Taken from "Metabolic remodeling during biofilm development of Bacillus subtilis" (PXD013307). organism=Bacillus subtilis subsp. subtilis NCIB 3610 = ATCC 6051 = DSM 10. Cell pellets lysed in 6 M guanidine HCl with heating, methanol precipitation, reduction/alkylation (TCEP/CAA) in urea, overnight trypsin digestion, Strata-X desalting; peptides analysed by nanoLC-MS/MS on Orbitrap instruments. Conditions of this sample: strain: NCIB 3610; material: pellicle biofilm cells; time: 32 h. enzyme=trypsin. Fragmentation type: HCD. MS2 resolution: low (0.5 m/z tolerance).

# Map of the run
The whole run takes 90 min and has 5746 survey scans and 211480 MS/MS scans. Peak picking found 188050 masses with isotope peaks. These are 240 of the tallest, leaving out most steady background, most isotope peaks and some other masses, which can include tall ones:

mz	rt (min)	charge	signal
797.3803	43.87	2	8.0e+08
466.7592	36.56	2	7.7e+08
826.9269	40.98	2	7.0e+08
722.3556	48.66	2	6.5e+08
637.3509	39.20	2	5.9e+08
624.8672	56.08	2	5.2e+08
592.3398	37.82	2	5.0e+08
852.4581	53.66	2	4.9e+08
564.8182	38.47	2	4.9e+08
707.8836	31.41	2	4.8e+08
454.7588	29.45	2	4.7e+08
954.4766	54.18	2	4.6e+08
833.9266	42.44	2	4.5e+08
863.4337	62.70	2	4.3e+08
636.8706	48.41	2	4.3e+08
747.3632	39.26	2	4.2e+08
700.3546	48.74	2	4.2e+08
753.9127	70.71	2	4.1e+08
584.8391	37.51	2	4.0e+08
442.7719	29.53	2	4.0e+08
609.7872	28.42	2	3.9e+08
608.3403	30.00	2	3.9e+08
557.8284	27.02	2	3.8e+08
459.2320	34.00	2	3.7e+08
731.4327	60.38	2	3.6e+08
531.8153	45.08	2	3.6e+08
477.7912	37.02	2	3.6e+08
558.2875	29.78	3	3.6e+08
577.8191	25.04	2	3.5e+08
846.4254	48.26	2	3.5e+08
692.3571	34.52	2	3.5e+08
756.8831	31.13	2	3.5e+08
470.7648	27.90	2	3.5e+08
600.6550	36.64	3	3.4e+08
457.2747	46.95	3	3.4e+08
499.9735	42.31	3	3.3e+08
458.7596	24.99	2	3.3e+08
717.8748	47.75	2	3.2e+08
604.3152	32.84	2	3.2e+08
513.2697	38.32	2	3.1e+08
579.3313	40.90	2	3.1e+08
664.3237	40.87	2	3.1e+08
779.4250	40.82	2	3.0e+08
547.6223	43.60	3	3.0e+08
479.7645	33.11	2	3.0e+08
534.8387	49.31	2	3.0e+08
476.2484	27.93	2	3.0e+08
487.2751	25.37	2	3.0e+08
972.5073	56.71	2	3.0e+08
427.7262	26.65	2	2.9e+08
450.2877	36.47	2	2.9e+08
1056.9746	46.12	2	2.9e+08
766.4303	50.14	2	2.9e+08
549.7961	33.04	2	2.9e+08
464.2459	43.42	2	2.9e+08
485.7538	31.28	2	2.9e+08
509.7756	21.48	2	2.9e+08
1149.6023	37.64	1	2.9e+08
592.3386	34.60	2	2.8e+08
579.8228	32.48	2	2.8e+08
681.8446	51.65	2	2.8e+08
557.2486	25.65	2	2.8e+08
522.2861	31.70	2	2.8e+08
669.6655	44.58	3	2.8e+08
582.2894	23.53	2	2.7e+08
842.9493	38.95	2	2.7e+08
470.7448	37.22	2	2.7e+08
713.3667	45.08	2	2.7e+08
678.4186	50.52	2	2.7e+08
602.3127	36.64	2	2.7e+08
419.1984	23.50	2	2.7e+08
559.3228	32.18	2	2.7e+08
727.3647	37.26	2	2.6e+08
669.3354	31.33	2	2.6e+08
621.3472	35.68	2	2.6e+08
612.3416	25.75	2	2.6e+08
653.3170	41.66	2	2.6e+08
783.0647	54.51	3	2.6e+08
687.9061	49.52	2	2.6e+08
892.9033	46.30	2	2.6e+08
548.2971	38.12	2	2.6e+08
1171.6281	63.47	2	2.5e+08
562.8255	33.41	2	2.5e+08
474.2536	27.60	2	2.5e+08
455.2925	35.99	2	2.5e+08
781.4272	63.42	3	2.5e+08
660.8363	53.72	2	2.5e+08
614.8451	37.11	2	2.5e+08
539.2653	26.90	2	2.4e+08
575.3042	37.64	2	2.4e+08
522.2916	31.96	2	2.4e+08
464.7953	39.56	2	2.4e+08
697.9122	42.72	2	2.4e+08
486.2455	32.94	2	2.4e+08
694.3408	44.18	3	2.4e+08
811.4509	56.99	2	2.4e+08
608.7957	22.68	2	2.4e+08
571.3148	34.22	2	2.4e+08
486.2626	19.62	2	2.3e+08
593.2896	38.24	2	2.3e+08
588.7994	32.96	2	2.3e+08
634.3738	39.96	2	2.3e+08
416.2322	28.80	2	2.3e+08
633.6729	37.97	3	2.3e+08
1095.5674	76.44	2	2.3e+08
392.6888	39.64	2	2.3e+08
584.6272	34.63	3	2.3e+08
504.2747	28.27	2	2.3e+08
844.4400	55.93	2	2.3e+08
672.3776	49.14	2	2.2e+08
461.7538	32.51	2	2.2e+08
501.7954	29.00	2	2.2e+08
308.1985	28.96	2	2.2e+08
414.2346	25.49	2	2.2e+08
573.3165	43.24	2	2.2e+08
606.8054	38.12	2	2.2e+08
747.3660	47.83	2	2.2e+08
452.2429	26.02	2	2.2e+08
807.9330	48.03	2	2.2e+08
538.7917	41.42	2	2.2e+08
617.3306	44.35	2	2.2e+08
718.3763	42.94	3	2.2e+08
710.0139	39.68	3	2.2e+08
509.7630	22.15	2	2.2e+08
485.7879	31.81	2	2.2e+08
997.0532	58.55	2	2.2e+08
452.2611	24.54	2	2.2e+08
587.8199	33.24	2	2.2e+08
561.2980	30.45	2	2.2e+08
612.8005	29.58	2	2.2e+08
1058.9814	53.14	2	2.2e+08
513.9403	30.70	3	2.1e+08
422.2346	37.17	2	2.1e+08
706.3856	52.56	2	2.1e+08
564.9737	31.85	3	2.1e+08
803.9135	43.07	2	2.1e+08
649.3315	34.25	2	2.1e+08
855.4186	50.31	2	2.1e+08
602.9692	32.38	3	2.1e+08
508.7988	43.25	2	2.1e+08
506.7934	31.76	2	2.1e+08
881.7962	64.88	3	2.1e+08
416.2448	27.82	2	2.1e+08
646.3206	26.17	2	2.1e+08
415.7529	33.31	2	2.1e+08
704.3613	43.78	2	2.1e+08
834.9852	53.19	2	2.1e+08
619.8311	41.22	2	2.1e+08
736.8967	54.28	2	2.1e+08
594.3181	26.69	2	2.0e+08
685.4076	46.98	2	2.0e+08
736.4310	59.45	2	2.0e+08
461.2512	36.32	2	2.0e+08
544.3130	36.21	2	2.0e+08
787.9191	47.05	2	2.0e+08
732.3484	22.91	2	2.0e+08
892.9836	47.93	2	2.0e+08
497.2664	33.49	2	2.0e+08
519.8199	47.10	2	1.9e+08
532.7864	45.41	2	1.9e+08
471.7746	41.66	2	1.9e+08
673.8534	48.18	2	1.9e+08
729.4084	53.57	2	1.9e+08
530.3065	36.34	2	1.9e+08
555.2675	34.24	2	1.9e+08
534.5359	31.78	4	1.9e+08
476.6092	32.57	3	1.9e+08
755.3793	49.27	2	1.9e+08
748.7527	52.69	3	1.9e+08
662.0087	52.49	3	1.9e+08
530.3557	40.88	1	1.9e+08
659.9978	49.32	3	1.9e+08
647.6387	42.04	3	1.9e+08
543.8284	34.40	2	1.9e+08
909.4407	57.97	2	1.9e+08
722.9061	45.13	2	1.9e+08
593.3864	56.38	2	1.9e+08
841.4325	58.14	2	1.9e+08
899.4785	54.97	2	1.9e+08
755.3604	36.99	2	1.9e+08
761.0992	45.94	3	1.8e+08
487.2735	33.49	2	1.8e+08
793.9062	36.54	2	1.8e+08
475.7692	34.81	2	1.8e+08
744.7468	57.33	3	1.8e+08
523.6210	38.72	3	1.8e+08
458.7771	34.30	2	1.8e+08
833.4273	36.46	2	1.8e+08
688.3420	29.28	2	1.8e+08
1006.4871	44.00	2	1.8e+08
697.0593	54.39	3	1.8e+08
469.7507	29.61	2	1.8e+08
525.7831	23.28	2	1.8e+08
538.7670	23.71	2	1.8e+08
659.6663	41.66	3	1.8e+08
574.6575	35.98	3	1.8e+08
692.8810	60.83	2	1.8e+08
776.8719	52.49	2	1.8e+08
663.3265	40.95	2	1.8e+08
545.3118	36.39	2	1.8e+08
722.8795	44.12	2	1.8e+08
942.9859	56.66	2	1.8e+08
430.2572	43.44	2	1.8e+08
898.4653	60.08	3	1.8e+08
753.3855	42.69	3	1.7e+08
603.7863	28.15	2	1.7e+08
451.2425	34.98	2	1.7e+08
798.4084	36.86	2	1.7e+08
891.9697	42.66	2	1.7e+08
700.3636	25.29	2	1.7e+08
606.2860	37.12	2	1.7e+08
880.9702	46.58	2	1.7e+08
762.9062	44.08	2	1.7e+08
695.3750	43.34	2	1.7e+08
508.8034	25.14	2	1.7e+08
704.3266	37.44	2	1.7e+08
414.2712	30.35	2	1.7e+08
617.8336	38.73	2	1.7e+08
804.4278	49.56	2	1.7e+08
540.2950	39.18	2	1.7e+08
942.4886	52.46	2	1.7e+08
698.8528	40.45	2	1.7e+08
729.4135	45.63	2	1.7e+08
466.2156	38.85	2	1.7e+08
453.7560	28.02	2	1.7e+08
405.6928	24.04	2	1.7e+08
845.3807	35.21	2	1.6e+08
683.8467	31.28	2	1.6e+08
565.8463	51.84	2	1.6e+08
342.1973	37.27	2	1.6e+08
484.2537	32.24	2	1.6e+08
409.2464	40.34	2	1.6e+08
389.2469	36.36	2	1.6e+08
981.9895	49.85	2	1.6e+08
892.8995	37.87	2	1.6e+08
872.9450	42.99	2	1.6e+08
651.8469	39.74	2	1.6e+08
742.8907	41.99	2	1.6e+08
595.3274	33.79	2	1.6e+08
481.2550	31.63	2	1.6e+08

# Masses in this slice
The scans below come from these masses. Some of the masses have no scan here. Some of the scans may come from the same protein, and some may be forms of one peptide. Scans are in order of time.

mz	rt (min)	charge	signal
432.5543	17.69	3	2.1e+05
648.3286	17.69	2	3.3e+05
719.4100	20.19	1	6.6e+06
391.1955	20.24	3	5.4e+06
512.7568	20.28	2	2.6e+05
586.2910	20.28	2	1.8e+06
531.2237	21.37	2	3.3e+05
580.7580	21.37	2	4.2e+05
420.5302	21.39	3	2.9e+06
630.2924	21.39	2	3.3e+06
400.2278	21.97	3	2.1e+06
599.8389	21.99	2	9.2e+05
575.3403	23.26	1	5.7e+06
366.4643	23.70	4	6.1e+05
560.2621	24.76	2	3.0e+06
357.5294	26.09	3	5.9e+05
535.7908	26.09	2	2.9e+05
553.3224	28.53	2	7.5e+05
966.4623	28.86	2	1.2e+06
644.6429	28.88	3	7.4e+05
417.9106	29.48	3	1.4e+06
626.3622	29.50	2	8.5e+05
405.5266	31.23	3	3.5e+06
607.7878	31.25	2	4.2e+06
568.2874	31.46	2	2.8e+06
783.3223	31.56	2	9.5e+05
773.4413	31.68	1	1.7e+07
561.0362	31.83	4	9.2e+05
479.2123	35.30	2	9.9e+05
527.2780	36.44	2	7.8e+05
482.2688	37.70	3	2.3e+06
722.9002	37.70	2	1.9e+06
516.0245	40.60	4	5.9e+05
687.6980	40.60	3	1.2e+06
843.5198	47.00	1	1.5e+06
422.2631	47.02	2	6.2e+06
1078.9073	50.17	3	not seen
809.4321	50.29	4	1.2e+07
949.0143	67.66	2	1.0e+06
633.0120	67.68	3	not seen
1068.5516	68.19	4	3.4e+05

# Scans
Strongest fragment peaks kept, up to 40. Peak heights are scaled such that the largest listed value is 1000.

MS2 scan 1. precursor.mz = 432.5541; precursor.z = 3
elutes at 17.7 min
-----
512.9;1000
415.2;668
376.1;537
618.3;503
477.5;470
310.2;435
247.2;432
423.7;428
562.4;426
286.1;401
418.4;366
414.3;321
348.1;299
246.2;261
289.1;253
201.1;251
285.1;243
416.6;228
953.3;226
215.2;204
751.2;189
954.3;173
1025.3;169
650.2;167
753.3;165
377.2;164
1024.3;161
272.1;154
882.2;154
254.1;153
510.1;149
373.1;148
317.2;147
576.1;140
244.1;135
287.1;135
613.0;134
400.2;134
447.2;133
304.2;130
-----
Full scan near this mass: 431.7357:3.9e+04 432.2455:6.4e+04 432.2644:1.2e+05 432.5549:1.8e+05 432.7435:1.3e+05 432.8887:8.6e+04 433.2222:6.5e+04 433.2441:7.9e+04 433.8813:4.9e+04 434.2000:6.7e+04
Candidates, best first:
* ATVAAEDKAEYK, probability 99%
From: UvrABC system protein B (uvrB, P37954)
Fragment ions: 244.1 (a3), 254.1 (b3-H2O), 272.1 (b3 or b6^2+), 310.2 (y2), 414.3 (b5), 477.5 (y8^2+), 510.1 (y4), 512.9 (y9^2+), 562.4 (y10^2+), 613.0 (y11^2+), 753.3 (y6), 882.2 (y7), 953.3 (y8), 954.3 (y8 isotope), 1024.3 (y9)

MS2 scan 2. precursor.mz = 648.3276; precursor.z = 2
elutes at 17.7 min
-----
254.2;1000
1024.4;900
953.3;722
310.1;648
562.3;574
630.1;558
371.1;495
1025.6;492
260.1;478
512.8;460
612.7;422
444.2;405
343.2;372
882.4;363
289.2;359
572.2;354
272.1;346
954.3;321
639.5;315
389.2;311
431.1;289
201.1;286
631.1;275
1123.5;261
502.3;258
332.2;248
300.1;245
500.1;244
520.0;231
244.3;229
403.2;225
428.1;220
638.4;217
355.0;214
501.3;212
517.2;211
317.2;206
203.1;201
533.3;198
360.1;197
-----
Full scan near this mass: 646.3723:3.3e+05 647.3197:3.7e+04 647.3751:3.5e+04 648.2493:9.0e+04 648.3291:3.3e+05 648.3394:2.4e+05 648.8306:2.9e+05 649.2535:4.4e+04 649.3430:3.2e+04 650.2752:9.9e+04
The same neutral mass as scan 1, in a different charge state and at about the same time. The peaks in common include scan 1's y2, y7, y8, y9, y9^2+, y10^2+ and y11^2+.
Candidates, best first:
* ATVAAEDKAEYK, probability 99%
From: UvrABC system protein B (uvrB, P37954)
Fragment ions: 272.1 (b3), 310.1 (y2), 343.2 (b4), 512.8 (y9^2+), 562.3 (y10^2+), 612.7 (y11^2+), 638.4 (y5), 639.5 (p-H2O^2+), 882.4 (y7), 953.3 (y8), 954.3 (y8 isotope), 1024.4 (y9), 1025.6 (y9 isotope), 1123.5 (y10)

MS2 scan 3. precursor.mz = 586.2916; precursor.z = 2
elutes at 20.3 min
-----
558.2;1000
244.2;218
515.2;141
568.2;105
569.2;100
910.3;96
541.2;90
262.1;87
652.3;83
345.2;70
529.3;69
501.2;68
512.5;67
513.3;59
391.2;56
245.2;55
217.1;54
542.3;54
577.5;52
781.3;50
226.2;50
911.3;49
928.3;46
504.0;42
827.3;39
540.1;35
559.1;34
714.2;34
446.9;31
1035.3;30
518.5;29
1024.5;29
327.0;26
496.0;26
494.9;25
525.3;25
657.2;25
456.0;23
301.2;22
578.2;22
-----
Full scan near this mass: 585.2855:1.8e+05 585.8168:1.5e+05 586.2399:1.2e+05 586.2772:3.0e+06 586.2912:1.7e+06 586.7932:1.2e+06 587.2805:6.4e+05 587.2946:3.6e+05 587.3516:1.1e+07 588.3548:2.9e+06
Candidates, best first:
* FNEEHGITPK, probability 99%
From: UvrABC system protein B (uvrB, P37954)
Fragment ions: 226.2 (y2-H2O), 244.2 (y2), 262.1 (b2), 345.2 (y3), 515.2 (y5), 652.3 (y6), 657.2 (b5), 714.2 (b6), 781.3 (y7), 827.3 (b7), 910.3 (y8 or b8-H2O), 928.3 (b8), 1024.5 (y9)

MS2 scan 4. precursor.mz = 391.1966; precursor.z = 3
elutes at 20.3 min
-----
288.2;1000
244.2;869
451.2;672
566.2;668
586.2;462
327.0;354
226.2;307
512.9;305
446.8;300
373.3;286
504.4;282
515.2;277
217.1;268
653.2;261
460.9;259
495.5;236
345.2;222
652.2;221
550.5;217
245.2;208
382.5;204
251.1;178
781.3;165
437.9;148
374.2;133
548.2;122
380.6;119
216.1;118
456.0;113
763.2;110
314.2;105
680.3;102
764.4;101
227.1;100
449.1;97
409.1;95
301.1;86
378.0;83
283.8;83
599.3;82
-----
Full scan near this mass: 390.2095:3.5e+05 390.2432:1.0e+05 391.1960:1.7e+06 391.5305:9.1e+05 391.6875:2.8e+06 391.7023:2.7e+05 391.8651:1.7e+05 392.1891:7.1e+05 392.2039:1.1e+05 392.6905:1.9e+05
The same neutral mass as scan 3, in a different charge state and at about the same time. Shared peaks include that scan's y2, y3, y5, y6 and y7.
Candidates, best first:
* FNEEHGITPK, probability 99%
From: UvrABC system protein B (uvrB, P37954)
Fragment ions: 226.2 (y2-H2O), 244.2 (y2), 327.0 (y6^2+), 345.2 (y3), 456.0 (y8^2+ or b8-H2O^2+), 512.9 (y9^2+), 515.2 (y5), 652.2 (y6), 781.3 (y7)

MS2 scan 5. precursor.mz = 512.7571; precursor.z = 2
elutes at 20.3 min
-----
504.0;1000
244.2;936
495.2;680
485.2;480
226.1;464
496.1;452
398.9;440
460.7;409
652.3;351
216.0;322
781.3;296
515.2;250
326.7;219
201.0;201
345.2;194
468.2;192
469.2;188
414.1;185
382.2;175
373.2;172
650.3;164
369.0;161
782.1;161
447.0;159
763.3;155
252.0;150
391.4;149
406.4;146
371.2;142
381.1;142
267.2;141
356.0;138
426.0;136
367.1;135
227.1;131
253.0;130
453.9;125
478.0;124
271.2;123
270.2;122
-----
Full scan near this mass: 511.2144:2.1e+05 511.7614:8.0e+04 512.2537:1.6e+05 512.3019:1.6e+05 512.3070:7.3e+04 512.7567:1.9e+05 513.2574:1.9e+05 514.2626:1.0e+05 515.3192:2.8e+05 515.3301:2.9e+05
Against scan 4, the neutral mass is about 147.07 Da lighter. Shared peaks include that scan's y3, y5, y6 and y6^2+.
Candidates, best first:
* NEEHGITPK, probability 98%
From: UvrABC system protein B (uvrB, P37954)
Fragment ions: 216.0 (a2), 226.1 (b2-H2O or y2-H2O), 244.2 (y2 or b2), 326.7 (y6^2+), 345.2 (y3), 356.0 (b3-NH3), 373.2 (b3), 391.4 (y7^2+ or b7^2+), 504.0 (p-H2O^2+), 515.2 (y5), 652.3 (y6), 763.3 (b7-H2O or y7-H2O), 781.3 (b7 or y7)

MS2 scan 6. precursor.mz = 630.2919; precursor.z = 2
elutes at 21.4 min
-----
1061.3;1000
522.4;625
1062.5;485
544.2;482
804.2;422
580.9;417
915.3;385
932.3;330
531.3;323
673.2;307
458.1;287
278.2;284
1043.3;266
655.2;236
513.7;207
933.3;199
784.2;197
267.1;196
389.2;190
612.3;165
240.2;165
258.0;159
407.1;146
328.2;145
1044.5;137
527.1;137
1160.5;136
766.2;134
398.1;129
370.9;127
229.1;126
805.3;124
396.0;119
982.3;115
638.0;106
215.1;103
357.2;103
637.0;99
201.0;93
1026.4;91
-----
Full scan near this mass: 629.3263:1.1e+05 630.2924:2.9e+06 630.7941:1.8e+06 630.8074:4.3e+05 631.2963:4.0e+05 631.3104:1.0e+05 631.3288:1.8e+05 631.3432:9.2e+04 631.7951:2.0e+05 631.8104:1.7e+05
Candidates, best first:
* VVEQMEHEMK, probability 99%
From: UvrABC system protein B (uvrB, P37954)
Fragment ions: 278.2 (y2), 328.2 (b3), 389.2 (y3-H2O), 407.1 (y3), 522.4 (y8-H2O^2+), 527.1 (y4-NH3), 531.3 (y8^2+), 544.2 (y4), 580.9 (y9^2+), 655.2 (y5-H2O), 673.2 (y5), 804.2 (y6), 805.3 (y6 isotope), 915.3 (y7-NH3), 932.3 (y7), 933.3 (y7 isotope), 982.3 (b8), 1043.3 (y8-H2O), 1044.5 (y8-H2O isotope), 1061.3 (y8), 1062.5 (y8 isotope), 1160.5 (y9)

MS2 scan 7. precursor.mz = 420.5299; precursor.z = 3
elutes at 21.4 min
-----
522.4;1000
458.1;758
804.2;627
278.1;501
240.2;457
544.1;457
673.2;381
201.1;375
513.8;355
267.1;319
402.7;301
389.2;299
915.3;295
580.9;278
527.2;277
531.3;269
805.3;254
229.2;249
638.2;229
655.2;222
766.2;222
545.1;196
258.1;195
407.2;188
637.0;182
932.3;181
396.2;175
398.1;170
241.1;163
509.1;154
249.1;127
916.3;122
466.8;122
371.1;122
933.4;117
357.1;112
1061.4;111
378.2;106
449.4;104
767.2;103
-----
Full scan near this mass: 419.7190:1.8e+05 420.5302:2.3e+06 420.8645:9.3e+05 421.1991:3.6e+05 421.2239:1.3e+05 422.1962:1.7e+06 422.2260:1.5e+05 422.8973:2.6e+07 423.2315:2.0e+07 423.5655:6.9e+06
The same neutral mass as scan 6, at another charge and at about the same time. Shared peaks include that scan's y3, y4, y5, y6, y7, y8, y8^2+ and y9^2+.
Candidates, best first:
* VVEQMEHEMK, probability 99%
From: UvrABC system protein B (uvrB, P37954)
Fragment ions: 278.1 (y2), 402.7 (y6^2+), 407.2 (y3), 466.8 (y7^2+), 527.2 (y4-NH3), 531.3 (y8^2+), 544.1 (y4), 545.1 (y4 isotope), 580.9 (y9^2+), 655.2 (y5-H2O), 673.2 (y5), 804.2 (y6), 805.3 (y6 isotope), 915.3 (y7-NH3), 916.3 (y7-NH3 isotope), 932.3 (y7), 933.4 (y7 isotope), 1061.4 (y8)

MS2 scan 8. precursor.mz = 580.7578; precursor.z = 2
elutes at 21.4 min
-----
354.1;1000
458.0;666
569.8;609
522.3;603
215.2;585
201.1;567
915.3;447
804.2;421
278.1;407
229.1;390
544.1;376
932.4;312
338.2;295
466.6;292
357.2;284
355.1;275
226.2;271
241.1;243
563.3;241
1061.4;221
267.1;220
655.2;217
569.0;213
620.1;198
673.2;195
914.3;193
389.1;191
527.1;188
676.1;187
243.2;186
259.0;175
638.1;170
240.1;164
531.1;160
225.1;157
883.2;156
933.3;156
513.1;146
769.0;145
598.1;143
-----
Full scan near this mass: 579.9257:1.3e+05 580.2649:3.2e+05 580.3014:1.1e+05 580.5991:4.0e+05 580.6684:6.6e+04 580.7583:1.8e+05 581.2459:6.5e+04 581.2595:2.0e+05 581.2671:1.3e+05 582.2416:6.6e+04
Against scan 7, the neutral mass is about 99.07 Da lighter. The two peak together, so the shorter may have broken off the longer in the ion source. Recurring here: scan 7's y2, y4, y5, y6, y7, y7^2+, y8 and y8^2+.
Candidates, best first:
* VEQMEHEMK, probability 99%
From: UvrABC system protein B (uvrB, P37954)
Fragment ions: 201.1 (a2), 229.1 (b2), 278.1 (y2), 357.2 (b3), 389.1 (y3-H2O), 466.6 (y7^2+), 531.1 (y8^2+), 544.1 (y4), 655.2 (y5-H2O), 673.2 (y5), 804.2 (y6), 883.2 (b7), 914.3 (y7-H2O), 915.3 (y7-NH3), 932.4 (y7), 933.3 (y7 isotope), 1061.4 (y8)

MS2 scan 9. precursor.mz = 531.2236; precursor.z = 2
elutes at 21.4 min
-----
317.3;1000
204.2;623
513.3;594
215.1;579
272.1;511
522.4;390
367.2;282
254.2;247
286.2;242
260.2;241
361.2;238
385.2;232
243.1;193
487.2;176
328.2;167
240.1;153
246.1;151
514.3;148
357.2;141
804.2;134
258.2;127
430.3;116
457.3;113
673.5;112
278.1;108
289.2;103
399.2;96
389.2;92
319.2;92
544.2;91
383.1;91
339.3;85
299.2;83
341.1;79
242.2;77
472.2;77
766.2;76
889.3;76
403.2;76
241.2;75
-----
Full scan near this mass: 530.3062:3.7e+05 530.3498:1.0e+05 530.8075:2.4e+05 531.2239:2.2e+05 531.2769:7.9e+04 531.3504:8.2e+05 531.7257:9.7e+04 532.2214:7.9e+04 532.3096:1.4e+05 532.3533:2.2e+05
Relative to scan 8, this peptide measures about 99.07 Da lighter. The two peak together, so the shorter may have broken off the longer in the ion source. Shared peaks include scan 8's y2, y4, y5 and y6. Shifted by that mass: that scan's b3 to 258.2 (b2 here).
Candidates, best first:
* EQMEHEMK, probability 99%
From: UvrABC system protein B (uvrB, P37954)
Fragment ions: 240.1 (b2-H2O), 258.2 (b2), 260.2 (y2-H2O), 278.1 (y2), 328.2 (b5^2+ or y5-H2O^2+), 361.2 (a3), 389.2 (b3), 522.4 (p-H2O^2+), 544.2 (y4), 673.5 (y5), 766.2 (b6-H2O), 804.2 (y6)

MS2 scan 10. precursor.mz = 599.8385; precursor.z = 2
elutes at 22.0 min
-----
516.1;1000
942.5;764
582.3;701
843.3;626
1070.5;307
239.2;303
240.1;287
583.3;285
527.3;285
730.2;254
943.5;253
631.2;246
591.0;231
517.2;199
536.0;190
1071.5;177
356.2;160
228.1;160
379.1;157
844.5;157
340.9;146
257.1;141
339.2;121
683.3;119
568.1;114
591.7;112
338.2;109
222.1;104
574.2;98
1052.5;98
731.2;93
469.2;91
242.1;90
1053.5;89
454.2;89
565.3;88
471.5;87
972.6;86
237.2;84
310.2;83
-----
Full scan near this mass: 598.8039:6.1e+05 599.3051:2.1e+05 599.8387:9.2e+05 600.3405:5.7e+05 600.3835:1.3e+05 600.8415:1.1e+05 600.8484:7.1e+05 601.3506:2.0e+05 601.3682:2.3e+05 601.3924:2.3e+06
Candidates, best first:
* KQVLVDHGFR, probability 99%
From: UvrABC system protein B (uvrB, P37954)
Fragment ions: 239.2 (b2-H2O), 257.1 (b2), 338.2 (b3-H2O), 339.2 (b3-NH3), 356.2 (b3), 379.1 (y3), 469.2 (b4), 516.1 (y4), 517.2 (y4 isotope), 591.0 (p-H2O^2+), 631.2 (y5), 683.3 (b6), 730.2 (y6), 731.2 (y6 isotope), 843.3 (y7), 844.5 (y7 isotope), 942.5 (y8), 943.5 (y8 isotope), 1052.5 (y9-H2O), 1070.5 (y9), 1071.5 (y9 isotope)

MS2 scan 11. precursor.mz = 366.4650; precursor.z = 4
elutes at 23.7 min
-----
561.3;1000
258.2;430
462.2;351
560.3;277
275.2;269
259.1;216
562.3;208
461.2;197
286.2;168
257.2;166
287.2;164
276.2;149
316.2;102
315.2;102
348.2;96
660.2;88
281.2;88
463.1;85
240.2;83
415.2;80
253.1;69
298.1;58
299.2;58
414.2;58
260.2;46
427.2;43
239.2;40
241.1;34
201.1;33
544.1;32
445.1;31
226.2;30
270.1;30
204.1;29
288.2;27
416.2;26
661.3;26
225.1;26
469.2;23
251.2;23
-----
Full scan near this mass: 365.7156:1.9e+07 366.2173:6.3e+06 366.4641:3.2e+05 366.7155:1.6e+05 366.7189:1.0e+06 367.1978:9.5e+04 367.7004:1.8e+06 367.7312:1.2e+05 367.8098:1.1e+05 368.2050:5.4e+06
Candidates, best first:
* EVNKPTLVIAHNK, probability 35%
From: UvrABC system protein B (uvrB, P37954), if the peptide is right
Fragment ions: 201.1 (a2), 315.2 (a3), 469.2 (y4), 561.3 (y10^2+)

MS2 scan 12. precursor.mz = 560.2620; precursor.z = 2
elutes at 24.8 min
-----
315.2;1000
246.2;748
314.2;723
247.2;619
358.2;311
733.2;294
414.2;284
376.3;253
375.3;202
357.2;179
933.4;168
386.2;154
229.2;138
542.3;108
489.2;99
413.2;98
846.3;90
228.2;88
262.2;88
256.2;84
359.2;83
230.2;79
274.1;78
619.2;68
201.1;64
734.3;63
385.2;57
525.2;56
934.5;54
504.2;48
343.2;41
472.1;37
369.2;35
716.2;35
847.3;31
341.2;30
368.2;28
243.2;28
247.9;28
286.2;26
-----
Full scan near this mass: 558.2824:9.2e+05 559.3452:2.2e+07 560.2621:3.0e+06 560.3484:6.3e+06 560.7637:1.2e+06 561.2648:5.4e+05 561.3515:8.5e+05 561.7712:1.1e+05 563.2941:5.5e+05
Candidates, best first:
* DASINDEIDK, probability 99%
From: UvrABC system protein B (uvrB, P37954)
Fragment ions: 246.2 (a3), 256.2 (b3-H2O), 262.2 (y2), 274.1 (b3), 357.2 (y3-H2O), 358.2 (y3-NH3 or y6-H2O^2+), 369.2 (b4-H2O), 375.3 (y3), 504.2 (y4), 619.2 (y5), 716.2 (y6-NH3), 733.2 (y6), 734.3 (y6 isotope), 846.3 (y7), 847.3 (y7 isotope), 933.4 (y8), 934.5 (y8 isotope)

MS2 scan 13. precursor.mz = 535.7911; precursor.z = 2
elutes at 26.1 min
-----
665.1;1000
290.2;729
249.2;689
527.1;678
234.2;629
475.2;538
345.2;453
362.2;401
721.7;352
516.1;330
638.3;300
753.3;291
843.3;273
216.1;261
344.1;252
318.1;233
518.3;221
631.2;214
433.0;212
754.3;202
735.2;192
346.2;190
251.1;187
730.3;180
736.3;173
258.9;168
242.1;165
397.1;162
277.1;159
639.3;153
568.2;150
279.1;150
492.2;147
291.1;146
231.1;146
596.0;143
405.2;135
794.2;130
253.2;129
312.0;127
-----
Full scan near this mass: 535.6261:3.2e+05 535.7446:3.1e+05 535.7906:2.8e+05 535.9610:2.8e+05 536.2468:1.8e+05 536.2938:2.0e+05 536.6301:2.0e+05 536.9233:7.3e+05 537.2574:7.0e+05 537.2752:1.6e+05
Compared with scan 10, the neutral mass is about 128.09 Da lighter. Recurring here: that scan's y4, y5, y6 and y7.
Candidates, best first:
* QVLVDHGFR, probability 90%
From: UvrABC system protein B (uvrB, P37954)
Fragment ions: 258.9 (y4^2+), 516.1 (y4), 527.1 (p-H2O^2+), 631.2 (y5), 730.3 (y6), 843.3 (y7)

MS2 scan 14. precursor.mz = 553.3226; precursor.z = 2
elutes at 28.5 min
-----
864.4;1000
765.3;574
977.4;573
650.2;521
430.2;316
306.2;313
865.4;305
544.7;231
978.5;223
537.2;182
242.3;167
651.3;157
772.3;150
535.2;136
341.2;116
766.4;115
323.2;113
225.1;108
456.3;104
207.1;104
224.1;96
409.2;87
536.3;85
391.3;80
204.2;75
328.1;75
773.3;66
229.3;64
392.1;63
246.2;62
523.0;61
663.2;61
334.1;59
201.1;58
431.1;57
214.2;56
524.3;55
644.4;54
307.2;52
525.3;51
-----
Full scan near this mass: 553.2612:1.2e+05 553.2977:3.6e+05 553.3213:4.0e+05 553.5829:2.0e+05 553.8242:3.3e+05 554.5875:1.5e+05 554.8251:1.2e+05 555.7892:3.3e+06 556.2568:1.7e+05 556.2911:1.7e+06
Candidates, best first:
* KLVDIQYAR, probability 99%
From: UvrABC system protein B (uvrB, P37954)
Fragment ions: 214.2 (a2), 224.1 (b2-H2O), 225.1 (b2-NH3), 242.3 (b2), 246.2 (y2), 323.2 (b3-H2O), 341.2 (b3), 391.3 (y3-H2O), 409.2 (y3), 456.3 (b4), 537.2 (y4), 650.2 (y5), 651.3 (y5 isotope), 765.3 (y6), 766.4 (y6 isotope), 864.4 (y7), 865.4 (y7 isotope), 977.4 (y8), 978.5 (y8 isotope)

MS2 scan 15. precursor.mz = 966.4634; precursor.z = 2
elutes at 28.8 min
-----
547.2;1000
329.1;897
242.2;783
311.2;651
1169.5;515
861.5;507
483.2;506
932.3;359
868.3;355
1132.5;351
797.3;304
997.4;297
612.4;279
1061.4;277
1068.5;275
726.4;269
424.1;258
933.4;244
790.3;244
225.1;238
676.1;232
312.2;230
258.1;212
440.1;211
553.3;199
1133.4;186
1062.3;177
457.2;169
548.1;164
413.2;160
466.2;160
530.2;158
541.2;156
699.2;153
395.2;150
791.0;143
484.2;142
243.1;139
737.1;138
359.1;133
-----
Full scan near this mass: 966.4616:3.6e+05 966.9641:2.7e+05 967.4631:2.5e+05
Candidates, best first:
* LQSLQETAEAANEPM[+15.9949]QR, probability 99%
From: Uncharacterized protein YkuJ (ykuJ, O34588)
Fragment ions: 225.1 (b2-NH3), 242.2 (b2), 311.2 (b3-H2O), 329.1 (b3), 424.1 (b4-H2O), 530.2 (y4-NH3), 547.2 (y4), 548.1 (y4 isotope), 553.3 (b5-NH3), 676.1 (y5), 699.2 (b6), 790.3 (y6), 861.5 (y7), 932.3 (y8), 933.4 (y8 isotope), 1061.4 (y9), 1062.3 (y9 isotope), 1132.5 (y10), 1133.4 (y10 isotope)

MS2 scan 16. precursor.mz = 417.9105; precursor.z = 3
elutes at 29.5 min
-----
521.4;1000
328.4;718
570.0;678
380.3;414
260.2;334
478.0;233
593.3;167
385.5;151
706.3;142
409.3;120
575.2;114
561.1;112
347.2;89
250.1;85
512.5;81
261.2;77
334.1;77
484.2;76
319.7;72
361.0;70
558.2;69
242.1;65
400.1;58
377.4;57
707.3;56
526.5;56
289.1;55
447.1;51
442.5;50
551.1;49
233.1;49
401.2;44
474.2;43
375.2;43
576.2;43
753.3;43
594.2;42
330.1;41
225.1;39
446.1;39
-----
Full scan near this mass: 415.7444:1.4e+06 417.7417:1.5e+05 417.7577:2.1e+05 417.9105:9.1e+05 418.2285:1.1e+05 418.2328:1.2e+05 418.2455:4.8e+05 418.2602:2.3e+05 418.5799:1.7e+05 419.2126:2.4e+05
Candidates, best first:
* LPSALDNRPLR, probability 99%
From: UvrABC system protein B (uvrB, P37954)
Fragment ions: 328.4 (y5^2+), 347.2 (b7-H2O^2+), 380.3 (y10^3+), 385.5 (y3 or y6^2+), 442.5 (y7^2+), 478.0 (y8^2+), 512.5 (y9-H2O^2+), 521.4 (y9^2+), 570.0 (y10^2+)

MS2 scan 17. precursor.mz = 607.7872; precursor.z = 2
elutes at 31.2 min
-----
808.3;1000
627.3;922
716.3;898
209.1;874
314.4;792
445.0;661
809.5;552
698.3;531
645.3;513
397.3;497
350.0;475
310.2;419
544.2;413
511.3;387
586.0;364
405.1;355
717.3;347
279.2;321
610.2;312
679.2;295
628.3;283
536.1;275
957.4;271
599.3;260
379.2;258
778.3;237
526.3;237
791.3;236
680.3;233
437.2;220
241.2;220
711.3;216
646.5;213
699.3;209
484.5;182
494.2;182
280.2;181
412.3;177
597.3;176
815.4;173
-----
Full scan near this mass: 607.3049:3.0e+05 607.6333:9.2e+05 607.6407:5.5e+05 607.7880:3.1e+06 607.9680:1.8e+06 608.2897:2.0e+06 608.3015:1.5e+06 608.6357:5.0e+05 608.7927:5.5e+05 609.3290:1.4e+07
Candidates, best first:
* TRYDLEMMR, probability 90%
From: UvrABC system protein B (uvrB, P37954)
Fragment ions: 241.2 (b2-NH3), 437.2 (y3), 536.1 (b4), 679.2 (y5), 778.3 (b6), 957.4 (y7)

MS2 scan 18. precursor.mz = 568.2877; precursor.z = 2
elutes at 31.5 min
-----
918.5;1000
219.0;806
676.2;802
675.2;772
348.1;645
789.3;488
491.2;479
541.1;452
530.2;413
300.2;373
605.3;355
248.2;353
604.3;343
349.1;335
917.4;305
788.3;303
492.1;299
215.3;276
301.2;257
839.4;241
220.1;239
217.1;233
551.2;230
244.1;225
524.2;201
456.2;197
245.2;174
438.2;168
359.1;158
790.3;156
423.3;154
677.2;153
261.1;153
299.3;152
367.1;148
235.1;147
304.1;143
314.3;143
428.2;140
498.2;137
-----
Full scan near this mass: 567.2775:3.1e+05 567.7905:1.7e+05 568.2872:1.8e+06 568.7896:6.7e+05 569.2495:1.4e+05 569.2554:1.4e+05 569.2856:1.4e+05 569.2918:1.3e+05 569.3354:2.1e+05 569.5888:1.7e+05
Candidates, best first:
* SMEIAINETK, probability 99%
From: UvrABC system protein B (uvrB, P37954)
Fragment ions: 219.0 (b2), 248.2 (y2), 348.1 (b3), 359.1 (y3-H2O), 491.2 (y4), 604.3 (y5), 675.2 (y6), 788.3 (y7), 917.4 (y8)

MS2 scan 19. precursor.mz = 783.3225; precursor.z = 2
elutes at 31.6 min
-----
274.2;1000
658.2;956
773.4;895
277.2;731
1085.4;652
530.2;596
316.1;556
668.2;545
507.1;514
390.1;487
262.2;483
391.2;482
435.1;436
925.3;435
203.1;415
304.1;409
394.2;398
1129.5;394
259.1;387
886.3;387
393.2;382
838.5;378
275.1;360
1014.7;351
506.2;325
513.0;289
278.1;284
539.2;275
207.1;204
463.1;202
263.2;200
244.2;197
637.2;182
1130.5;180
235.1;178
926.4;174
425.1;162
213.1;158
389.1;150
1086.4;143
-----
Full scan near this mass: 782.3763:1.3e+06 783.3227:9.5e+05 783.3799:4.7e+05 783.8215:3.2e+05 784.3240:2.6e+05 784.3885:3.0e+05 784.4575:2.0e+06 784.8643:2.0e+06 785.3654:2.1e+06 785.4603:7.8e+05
Candidates, best first:
* EM[+15.9949]GFC[+57.0215]SGIENYSR, probability 99%
From: UvrABC system protein B (uvrB, P37954)
Fragment ions: 244.2 (y2-H2O), 259.1 (b2-H2O), 262.2 (y2), 277.2 (b2), 316.1 (b3-H2O), 425.1 (y3), 463.1 (b4-H2O), 539.2 (y4), 668.2 (y5), 838.5 (y7), 925.3 (y8), 926.4 (y8 isotope), 1085.4 (y9), 1086.4 (y9 isotope)

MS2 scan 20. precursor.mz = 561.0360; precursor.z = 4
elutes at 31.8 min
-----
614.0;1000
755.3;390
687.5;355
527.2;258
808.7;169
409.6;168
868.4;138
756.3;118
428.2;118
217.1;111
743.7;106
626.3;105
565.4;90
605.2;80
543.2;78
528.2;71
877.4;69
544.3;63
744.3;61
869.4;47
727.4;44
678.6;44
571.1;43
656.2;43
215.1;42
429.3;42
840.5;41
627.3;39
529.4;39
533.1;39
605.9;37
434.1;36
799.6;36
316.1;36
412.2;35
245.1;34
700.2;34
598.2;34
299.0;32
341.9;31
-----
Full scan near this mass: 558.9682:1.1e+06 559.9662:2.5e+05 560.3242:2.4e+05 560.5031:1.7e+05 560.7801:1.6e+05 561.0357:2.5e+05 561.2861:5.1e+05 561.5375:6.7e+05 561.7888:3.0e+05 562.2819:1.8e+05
Candidates, best first:
* VRGDVVEIFPASRDEHC[+57.0215]VR, probability 99%
From: UvrABC system protein B (uvrB, P37954)
Fragment ions: 409.6 (y10^3+), 428.2 (b4), 429.3 (b4 isotope), 434.1 (y3), 527.2 (b5), 528.2 (b5 isotope), 565.4 (y9^2+), 571.1 (y4), 598.2 (a6), 614.0 (y10^2+), 626.3 (b6), 627.3 (b6 isotope), 687.5 (y11^2+), 700.2 (y5), 727.4 (a7), 743.7 (y12^2+), 755.3 (b7), 756.3 (b7 isotope), 808.7 (y13^2+), 868.4 (b8), 869.4 (b8 isotope)

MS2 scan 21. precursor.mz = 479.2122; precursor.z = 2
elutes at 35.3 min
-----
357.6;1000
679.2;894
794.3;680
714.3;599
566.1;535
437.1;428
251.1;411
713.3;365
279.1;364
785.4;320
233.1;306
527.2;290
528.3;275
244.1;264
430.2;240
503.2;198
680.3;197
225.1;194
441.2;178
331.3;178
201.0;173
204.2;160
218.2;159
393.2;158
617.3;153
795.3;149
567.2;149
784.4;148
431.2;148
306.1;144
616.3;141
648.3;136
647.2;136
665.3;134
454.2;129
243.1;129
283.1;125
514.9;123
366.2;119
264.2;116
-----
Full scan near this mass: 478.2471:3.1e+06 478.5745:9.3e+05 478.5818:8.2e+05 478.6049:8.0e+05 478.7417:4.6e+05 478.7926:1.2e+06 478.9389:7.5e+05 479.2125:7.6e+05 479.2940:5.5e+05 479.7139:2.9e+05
Against scan 17, the neutral mass is about 257.15 Da lighter. Shared peaks include scan 17's y3 and y5. Moved by the same mass: that scan's b4 to 279.1 (b2 here).
Candidates, best first:
* YDLEMMR, probability 99%
From: UvrABC system protein B (uvrB, P37954)
Fragment ions: 251.1 (a2), 279.1 (b2), 306.1 (y2), 437.1 (y3), 503.2 (b4-H2O), 566.1 (y4), 567.2 (y4 isotope), 679.2 (y5), 680.3 (y5 isotope), 794.3 (y6), 795.3 (y6 isotope)

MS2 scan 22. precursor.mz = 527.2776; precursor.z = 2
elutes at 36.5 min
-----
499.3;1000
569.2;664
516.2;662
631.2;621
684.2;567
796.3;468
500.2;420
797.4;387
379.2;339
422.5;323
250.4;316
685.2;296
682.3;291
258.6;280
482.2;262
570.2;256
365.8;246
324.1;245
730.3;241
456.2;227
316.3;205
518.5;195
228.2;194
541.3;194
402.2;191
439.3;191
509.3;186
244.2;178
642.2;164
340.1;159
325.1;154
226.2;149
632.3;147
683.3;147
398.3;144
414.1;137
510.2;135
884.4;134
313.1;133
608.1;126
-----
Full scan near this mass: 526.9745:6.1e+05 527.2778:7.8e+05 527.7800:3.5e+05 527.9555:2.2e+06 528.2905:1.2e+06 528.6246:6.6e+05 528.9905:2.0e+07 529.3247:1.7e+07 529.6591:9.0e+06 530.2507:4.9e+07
Against scan 13, the neutral mass is about 17.03 Da lighter. Recurring here: that scan's y4, y4^2+, y5 and y6.
Candidates, best first:
* [-17.0265]-QVLVDHGFR, probability 95%
From: UvrABC system protein B (uvrB, P37954)
Fragment ions: 258.6 (y4^2+), 316.3 (y5^2+), 324.1 (b3), 365.8 (y6^2+), 379.2 (y3), 422.5 (y7^2+), 516.2 (y4), 631.2 (y5), 632.3 (y5 isotope), 730.3 (y6)

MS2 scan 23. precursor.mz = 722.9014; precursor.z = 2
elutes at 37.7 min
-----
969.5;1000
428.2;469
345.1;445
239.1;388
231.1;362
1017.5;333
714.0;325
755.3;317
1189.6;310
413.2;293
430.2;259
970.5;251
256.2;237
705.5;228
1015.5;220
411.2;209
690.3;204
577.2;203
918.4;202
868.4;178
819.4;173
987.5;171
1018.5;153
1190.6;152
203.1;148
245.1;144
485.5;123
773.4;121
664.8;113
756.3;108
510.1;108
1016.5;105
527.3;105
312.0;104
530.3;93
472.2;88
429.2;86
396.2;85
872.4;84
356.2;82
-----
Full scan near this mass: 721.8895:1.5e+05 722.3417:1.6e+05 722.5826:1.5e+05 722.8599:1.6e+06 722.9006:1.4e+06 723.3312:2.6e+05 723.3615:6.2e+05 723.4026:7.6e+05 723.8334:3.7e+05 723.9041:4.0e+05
Against scan 20, this peptide measures about 796.33 Da lighter. Shared peaks include scan 20's b4, b5, b7 and b8.
Candidates, best first:
* VRGDVVEIFPASR, probability 99%
From: UvrABC system protein B (uvrB, P37954)
Fragment ions: 239.1 (b2-NH3), 245.1 (y2-NH3), 256.2 (b2), 411.2 (b4-NH3), 413.2 (y4-NH3), 428.2 (b4), 429.2 (b4 isotope), 430.2 (y4), 510.1 (b5-NH3), 527.3 (b5), 577.2 (y5), 690.3 (y6), 714.0 (p-H2O^2+), 755.3 (b7), 756.3 (b7 isotope), 819.4 (y7), 868.4 (b8), 918.4 (y8), 987.5 (a9), 1015.5 (b9), 1016.5 (b9 isotope), 1017.5 (y9), 1018.5 (y9 isotope), 1189.6 (y11), 1190.6 (y11 isotope)

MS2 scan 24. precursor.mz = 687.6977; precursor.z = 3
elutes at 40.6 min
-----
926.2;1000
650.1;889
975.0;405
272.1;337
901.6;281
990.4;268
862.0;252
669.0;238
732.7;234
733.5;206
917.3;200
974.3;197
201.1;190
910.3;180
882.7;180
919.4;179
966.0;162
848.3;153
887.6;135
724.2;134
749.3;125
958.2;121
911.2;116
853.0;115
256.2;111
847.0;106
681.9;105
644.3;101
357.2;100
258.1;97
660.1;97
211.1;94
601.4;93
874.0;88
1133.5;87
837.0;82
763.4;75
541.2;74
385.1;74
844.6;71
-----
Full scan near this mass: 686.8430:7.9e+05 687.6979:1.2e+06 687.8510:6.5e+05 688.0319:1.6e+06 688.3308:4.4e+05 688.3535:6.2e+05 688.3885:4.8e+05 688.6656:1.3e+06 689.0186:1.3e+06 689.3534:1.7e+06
Compared with scan 16, this peptide measures about 809.36 Da heavier. Shifted by that mass, divided by the ion's charge: that scan's y5^2+ to 732.7 (y11^2+ here), y7^2+ to 847.0 (y13^2+ here), y8^2+ to 882.7 (y14^2+ here), y9^2+ to 926.2 (y15^2+ here), y10^2+ to 974.3 (y16^2+ here).
Candidates, best first:
* LPSALDNRPLRFEEFEK, probability 90%
From: UvrABC system protein B (uvrB, P37954)
Fragment ions: 211.1 (b2), 258.1 (y2-H2O), 650.1 (y16^3+), 732.7 (y11^2+), 847.0 (y13^2+), 882.7 (y14^2+), 926.2 (y15^2+), 958.2 (b16^2+), 974.3 (y16^2+)

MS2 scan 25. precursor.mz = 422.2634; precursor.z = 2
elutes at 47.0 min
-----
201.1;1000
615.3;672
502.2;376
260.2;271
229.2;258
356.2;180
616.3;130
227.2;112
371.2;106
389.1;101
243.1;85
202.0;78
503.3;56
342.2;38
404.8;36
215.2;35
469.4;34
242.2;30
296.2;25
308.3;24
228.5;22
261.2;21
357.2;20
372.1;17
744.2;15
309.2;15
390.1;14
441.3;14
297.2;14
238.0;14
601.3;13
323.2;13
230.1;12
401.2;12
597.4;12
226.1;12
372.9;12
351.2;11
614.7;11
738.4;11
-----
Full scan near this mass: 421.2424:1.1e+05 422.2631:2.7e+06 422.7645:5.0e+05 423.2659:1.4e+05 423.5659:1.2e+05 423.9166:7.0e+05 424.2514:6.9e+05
Candidates, best first:
* DLLLELK, probability 98%
From: UvrABC system protein B (uvrB, P37954)
Fragment ions: 201.1 (a2), 229.2 (b2), 242.2 (y2-H2O), 260.2 (y2), 308.3 (y5^2+), 342.2 (b3), 371.2 (y3-H2O), 389.1 (y3), 390.1 (y3 isotope), 502.2 (y4), 503.3 (y4 isotope), 615.3 (y5), 616.3 (y5 isotope)

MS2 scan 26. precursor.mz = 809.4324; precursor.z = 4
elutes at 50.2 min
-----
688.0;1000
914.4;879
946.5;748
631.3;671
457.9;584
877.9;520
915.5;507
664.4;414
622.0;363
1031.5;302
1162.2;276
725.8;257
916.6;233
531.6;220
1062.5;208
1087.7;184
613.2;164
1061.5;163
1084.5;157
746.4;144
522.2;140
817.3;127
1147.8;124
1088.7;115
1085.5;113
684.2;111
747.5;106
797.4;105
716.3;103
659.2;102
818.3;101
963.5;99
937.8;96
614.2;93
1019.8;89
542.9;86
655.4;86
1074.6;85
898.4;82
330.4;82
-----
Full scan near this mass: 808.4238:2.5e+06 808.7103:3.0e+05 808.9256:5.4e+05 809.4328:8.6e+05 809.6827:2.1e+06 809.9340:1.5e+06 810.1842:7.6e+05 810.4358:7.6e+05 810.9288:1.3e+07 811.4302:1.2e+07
Candidates, best first:
* IREVDALTGEILGDRDHVAIFPASHFVTR, probability 99%
From: UvrABC system protein B (uvrB, P37954)
Fragment ions: 330.4 (y5^2+), 457.9 (y8^2+), 522.2 (y4), 542.9 (b10^2+), 613.2 (b5), 631.3 (b17^3+), 664.4 (b18^3+), 684.2 (b6 or b13^2+), 688.0 (b19^3+), 746.4 (y6), 797.4 (b7), 817.3 (y7), 877.9 (b16^2+), 898.4 (b8), 914.4 (y8), 915.5 (y8 isotope), 946.5 (b17^2+ or y26^3+), 1019.8 (y18^2+), 1031.5 (b19^2+), 1061.5 (y9), 1084.5 (b10), 1085.5 (b10 isotope), 1087.7 (b20^2+)

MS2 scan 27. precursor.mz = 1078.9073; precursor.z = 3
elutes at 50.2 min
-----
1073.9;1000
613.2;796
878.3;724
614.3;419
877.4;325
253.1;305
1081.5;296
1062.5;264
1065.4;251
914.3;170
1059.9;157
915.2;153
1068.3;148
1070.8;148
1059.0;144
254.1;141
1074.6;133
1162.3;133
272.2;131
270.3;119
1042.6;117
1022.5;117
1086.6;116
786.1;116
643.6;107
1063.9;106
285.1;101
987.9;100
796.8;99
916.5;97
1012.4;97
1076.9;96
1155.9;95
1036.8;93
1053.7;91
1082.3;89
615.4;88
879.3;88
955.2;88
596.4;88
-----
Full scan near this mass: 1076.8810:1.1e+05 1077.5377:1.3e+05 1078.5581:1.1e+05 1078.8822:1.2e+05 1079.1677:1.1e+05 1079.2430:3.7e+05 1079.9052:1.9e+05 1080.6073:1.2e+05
Candidates, best first:
* IREVDALTGEILGDRDHVAIFPASHFVTR, probability 60%
From: UvrABC system protein B (uvrB, P37954), if the peptide is right
Fragment ions: 253.1 (b2-NH3), 270.3 (b2), 613.2 (b5), 614.3 (b5 isotope), 877.4 (b16^2+ or y15^2+), 914.3 (y8)

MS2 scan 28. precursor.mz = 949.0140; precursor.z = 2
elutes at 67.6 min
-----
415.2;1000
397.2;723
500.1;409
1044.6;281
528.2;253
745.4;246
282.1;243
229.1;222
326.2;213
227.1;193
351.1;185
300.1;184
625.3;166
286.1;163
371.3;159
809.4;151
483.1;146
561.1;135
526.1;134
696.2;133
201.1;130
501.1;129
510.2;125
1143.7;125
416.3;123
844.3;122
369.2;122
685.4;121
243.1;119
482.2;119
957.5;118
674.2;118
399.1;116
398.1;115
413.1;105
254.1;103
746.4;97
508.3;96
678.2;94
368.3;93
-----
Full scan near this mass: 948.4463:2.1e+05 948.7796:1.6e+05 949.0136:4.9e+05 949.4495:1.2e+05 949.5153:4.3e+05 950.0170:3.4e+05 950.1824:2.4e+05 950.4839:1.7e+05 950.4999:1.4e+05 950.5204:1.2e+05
Candidates, best first:
* EGLDIPEVSLVAILDADK, probability 99%
From: UvrABC system protein B (uvrB, P37954)
Fragment ions: 282.1 (b3-H2O), 300.1 (b3), 397.2 (b4-H2O), 398.1 (b4-H2O isotope), 415.2 (b4), 416.3 (b4 isotope), 500.1 (a5), 510.2 (b5-H2O), 528.2 (b5), 625.3 (b6), 674.2 (y6), 685.4 (y13^2+), 745.4 (y7), 746.4 (y7 isotope), 844.3 (y8), 957.5 (y9), 1044.6 (y10), 1143.7 (y11)

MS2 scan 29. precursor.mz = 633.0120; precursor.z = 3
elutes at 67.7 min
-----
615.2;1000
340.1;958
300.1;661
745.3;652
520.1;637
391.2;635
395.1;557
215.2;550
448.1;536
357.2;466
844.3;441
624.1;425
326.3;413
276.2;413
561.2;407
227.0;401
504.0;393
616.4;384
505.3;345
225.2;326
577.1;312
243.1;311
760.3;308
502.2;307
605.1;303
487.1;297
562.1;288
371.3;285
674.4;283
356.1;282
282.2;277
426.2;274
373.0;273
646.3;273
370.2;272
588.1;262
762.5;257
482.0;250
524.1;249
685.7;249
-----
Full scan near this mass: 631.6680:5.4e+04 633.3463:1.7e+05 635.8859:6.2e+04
Same neutral mass as scan 28, at another charge and at about the same time. Shared peaks include scan 28's b3, y6, y7, y8 and y13^2+.
Candidates, best first:
* EGLDIPEVSLVAILDADK, probability 90%
From: UvrABC system protein B (uvrB, P37954)
Fragment ions: 300.1 (b3), 448.1 (y4), 561.2 (y5), 577.1 (b11^2+), 674.4 (y6), 685.7 (y13^2+), 745.3 (y7), 844.3 (y8)

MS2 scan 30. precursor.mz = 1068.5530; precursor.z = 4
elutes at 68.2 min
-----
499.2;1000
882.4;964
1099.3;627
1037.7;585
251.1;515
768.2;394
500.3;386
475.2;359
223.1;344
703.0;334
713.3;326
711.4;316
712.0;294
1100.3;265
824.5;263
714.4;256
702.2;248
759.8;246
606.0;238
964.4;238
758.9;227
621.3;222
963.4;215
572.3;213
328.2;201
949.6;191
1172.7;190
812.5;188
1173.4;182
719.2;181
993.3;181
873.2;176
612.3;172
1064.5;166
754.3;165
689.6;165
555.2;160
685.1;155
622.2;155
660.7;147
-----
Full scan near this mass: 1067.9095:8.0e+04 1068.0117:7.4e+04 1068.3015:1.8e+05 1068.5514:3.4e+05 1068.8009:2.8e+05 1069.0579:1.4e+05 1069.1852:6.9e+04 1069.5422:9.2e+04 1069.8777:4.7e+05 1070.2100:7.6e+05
Candidates, best first:
* HLTLRPPGSTPYTLLDYFPDDFMIVVDESHVTIPQVR as its M+2 isotope, probability 90%
From: UvrABC system protein B (uvrB, P37954)
Fragment ions: 223.1 (a2), 251.1 (b2), 475.2 (y8^2+), 499.2 (y4), 500.3 (y4 isotope), 612.3 (y5), 621.3 (b5), 660.7 (b12^2+), 711.4 (b13^2+), 713.3 (y6), 768.2 (b14^2+), 812.5 (y7), 824.5 (b15^2+), 882.4 (b16^2+), 949.6 (y8), 963.4 (b17^2+), 964.4 (b25^3+), 993.3 (y17^2+), 1099.3 (y19^2+), 1172.7 (y20^2+)

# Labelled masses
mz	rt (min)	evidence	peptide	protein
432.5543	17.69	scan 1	ATVAAEDKAEYK	uvrB
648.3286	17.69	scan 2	ATVAAEDKAEYK	uvrB
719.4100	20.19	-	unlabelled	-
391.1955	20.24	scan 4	FNEEHGITPK	uvrB
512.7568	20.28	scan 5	NEEHGITPK	uvrB
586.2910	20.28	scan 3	FNEEHGITPK	uvrB
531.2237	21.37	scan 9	EQMEHEMK	uvrB
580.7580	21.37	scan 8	VEQMEHEMK	uvrB
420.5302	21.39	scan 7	VVEQMEHEMK	uvrB
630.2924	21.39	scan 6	VVEQMEHEMK	uvrB
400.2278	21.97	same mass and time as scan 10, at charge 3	KQVLVDHGFR	uvrB
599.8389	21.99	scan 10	KQVLVDHGFR	uvrB
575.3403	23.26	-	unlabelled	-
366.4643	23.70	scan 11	EVNKPTLVIAHNK (only a guess)	uvrB, if the peptide is right
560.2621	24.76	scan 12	DASINDEIDK	uvrB
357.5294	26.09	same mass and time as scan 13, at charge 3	QVLVDHGFR	uvrB
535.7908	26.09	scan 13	QVLVDHGFR	uvrB
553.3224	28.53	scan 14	KLVDIQYAR	uvrB
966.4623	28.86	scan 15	LQSLQETAEAANEPM[+15.9949]QR	ykuJ
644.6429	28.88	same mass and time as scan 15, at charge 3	LQSLQETAEAANEPM[+15.9949]QR	ykuJ
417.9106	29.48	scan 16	LPSALDNRPLR	uvrB
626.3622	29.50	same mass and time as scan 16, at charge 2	LPSALDNRPLR	uvrB
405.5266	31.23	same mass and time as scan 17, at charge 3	TRYDLEMMR	uvrB
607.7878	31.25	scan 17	TRYDLEMMR	uvrB
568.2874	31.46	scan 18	SMEIAINETK	uvrB
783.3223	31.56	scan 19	EM[+15.9949]GFC[+57.0215]SGIENYSR	uvrB
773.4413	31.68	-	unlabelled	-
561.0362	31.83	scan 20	VRGDVVEIFPASRDEHC[+57.0215]VR	uvrB
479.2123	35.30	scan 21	YDLEMMR	uvrB
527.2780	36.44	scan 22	[-17.0265]-QVLVDHGFR	uvrB
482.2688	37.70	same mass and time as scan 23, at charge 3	VRGDVVEIFPASR	uvrB
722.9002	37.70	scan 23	VRGDVVEIFPASR	uvrB
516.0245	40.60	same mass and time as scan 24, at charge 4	LPSALDNRPLRFEEFEK	uvrB
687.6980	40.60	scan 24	LPSALDNRPLRFEEFEK	uvrB
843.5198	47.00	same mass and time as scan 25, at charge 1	DLLLELK	uvrB
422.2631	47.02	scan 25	DLLLELK	uvrB
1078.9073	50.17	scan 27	IREVDALTGEILGDRDHVAIFPASHFVTR (uncertain)	uvrB, if the peptide is right
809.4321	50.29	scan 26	IREVDALTGEILGDRDHVAIFPASHFVTR	uvrB
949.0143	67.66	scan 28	EGLDIPEVSLVAILDADK	uvrB
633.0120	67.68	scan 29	EGLDIPEVSLVAILDADK	uvrB
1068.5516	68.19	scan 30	HLTLRPPGSTPYTLLDYFPDDFMIVVDESHVTIPQVR as its M+2 isotope	uvrB

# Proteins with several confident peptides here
- Scans 1, 2, 3, 4, 5, 6, 7, 8, 9, 10, 12, 13, 14, 16, 17, 18, 19, 20, 21, 22, 23, 24, 25, 26, 28, 29 and 30: 22 peptides of UvrABC system protein B (uvrB, P37954). These scans cover residues 112-121, 175-183, 195-213, 224-252, 290-348, 358-384, 507-524, 559-568, 577-586, 598-609, 627-636 and 652-658 of its 661 residues. Scans 11 and 27 may belong here too.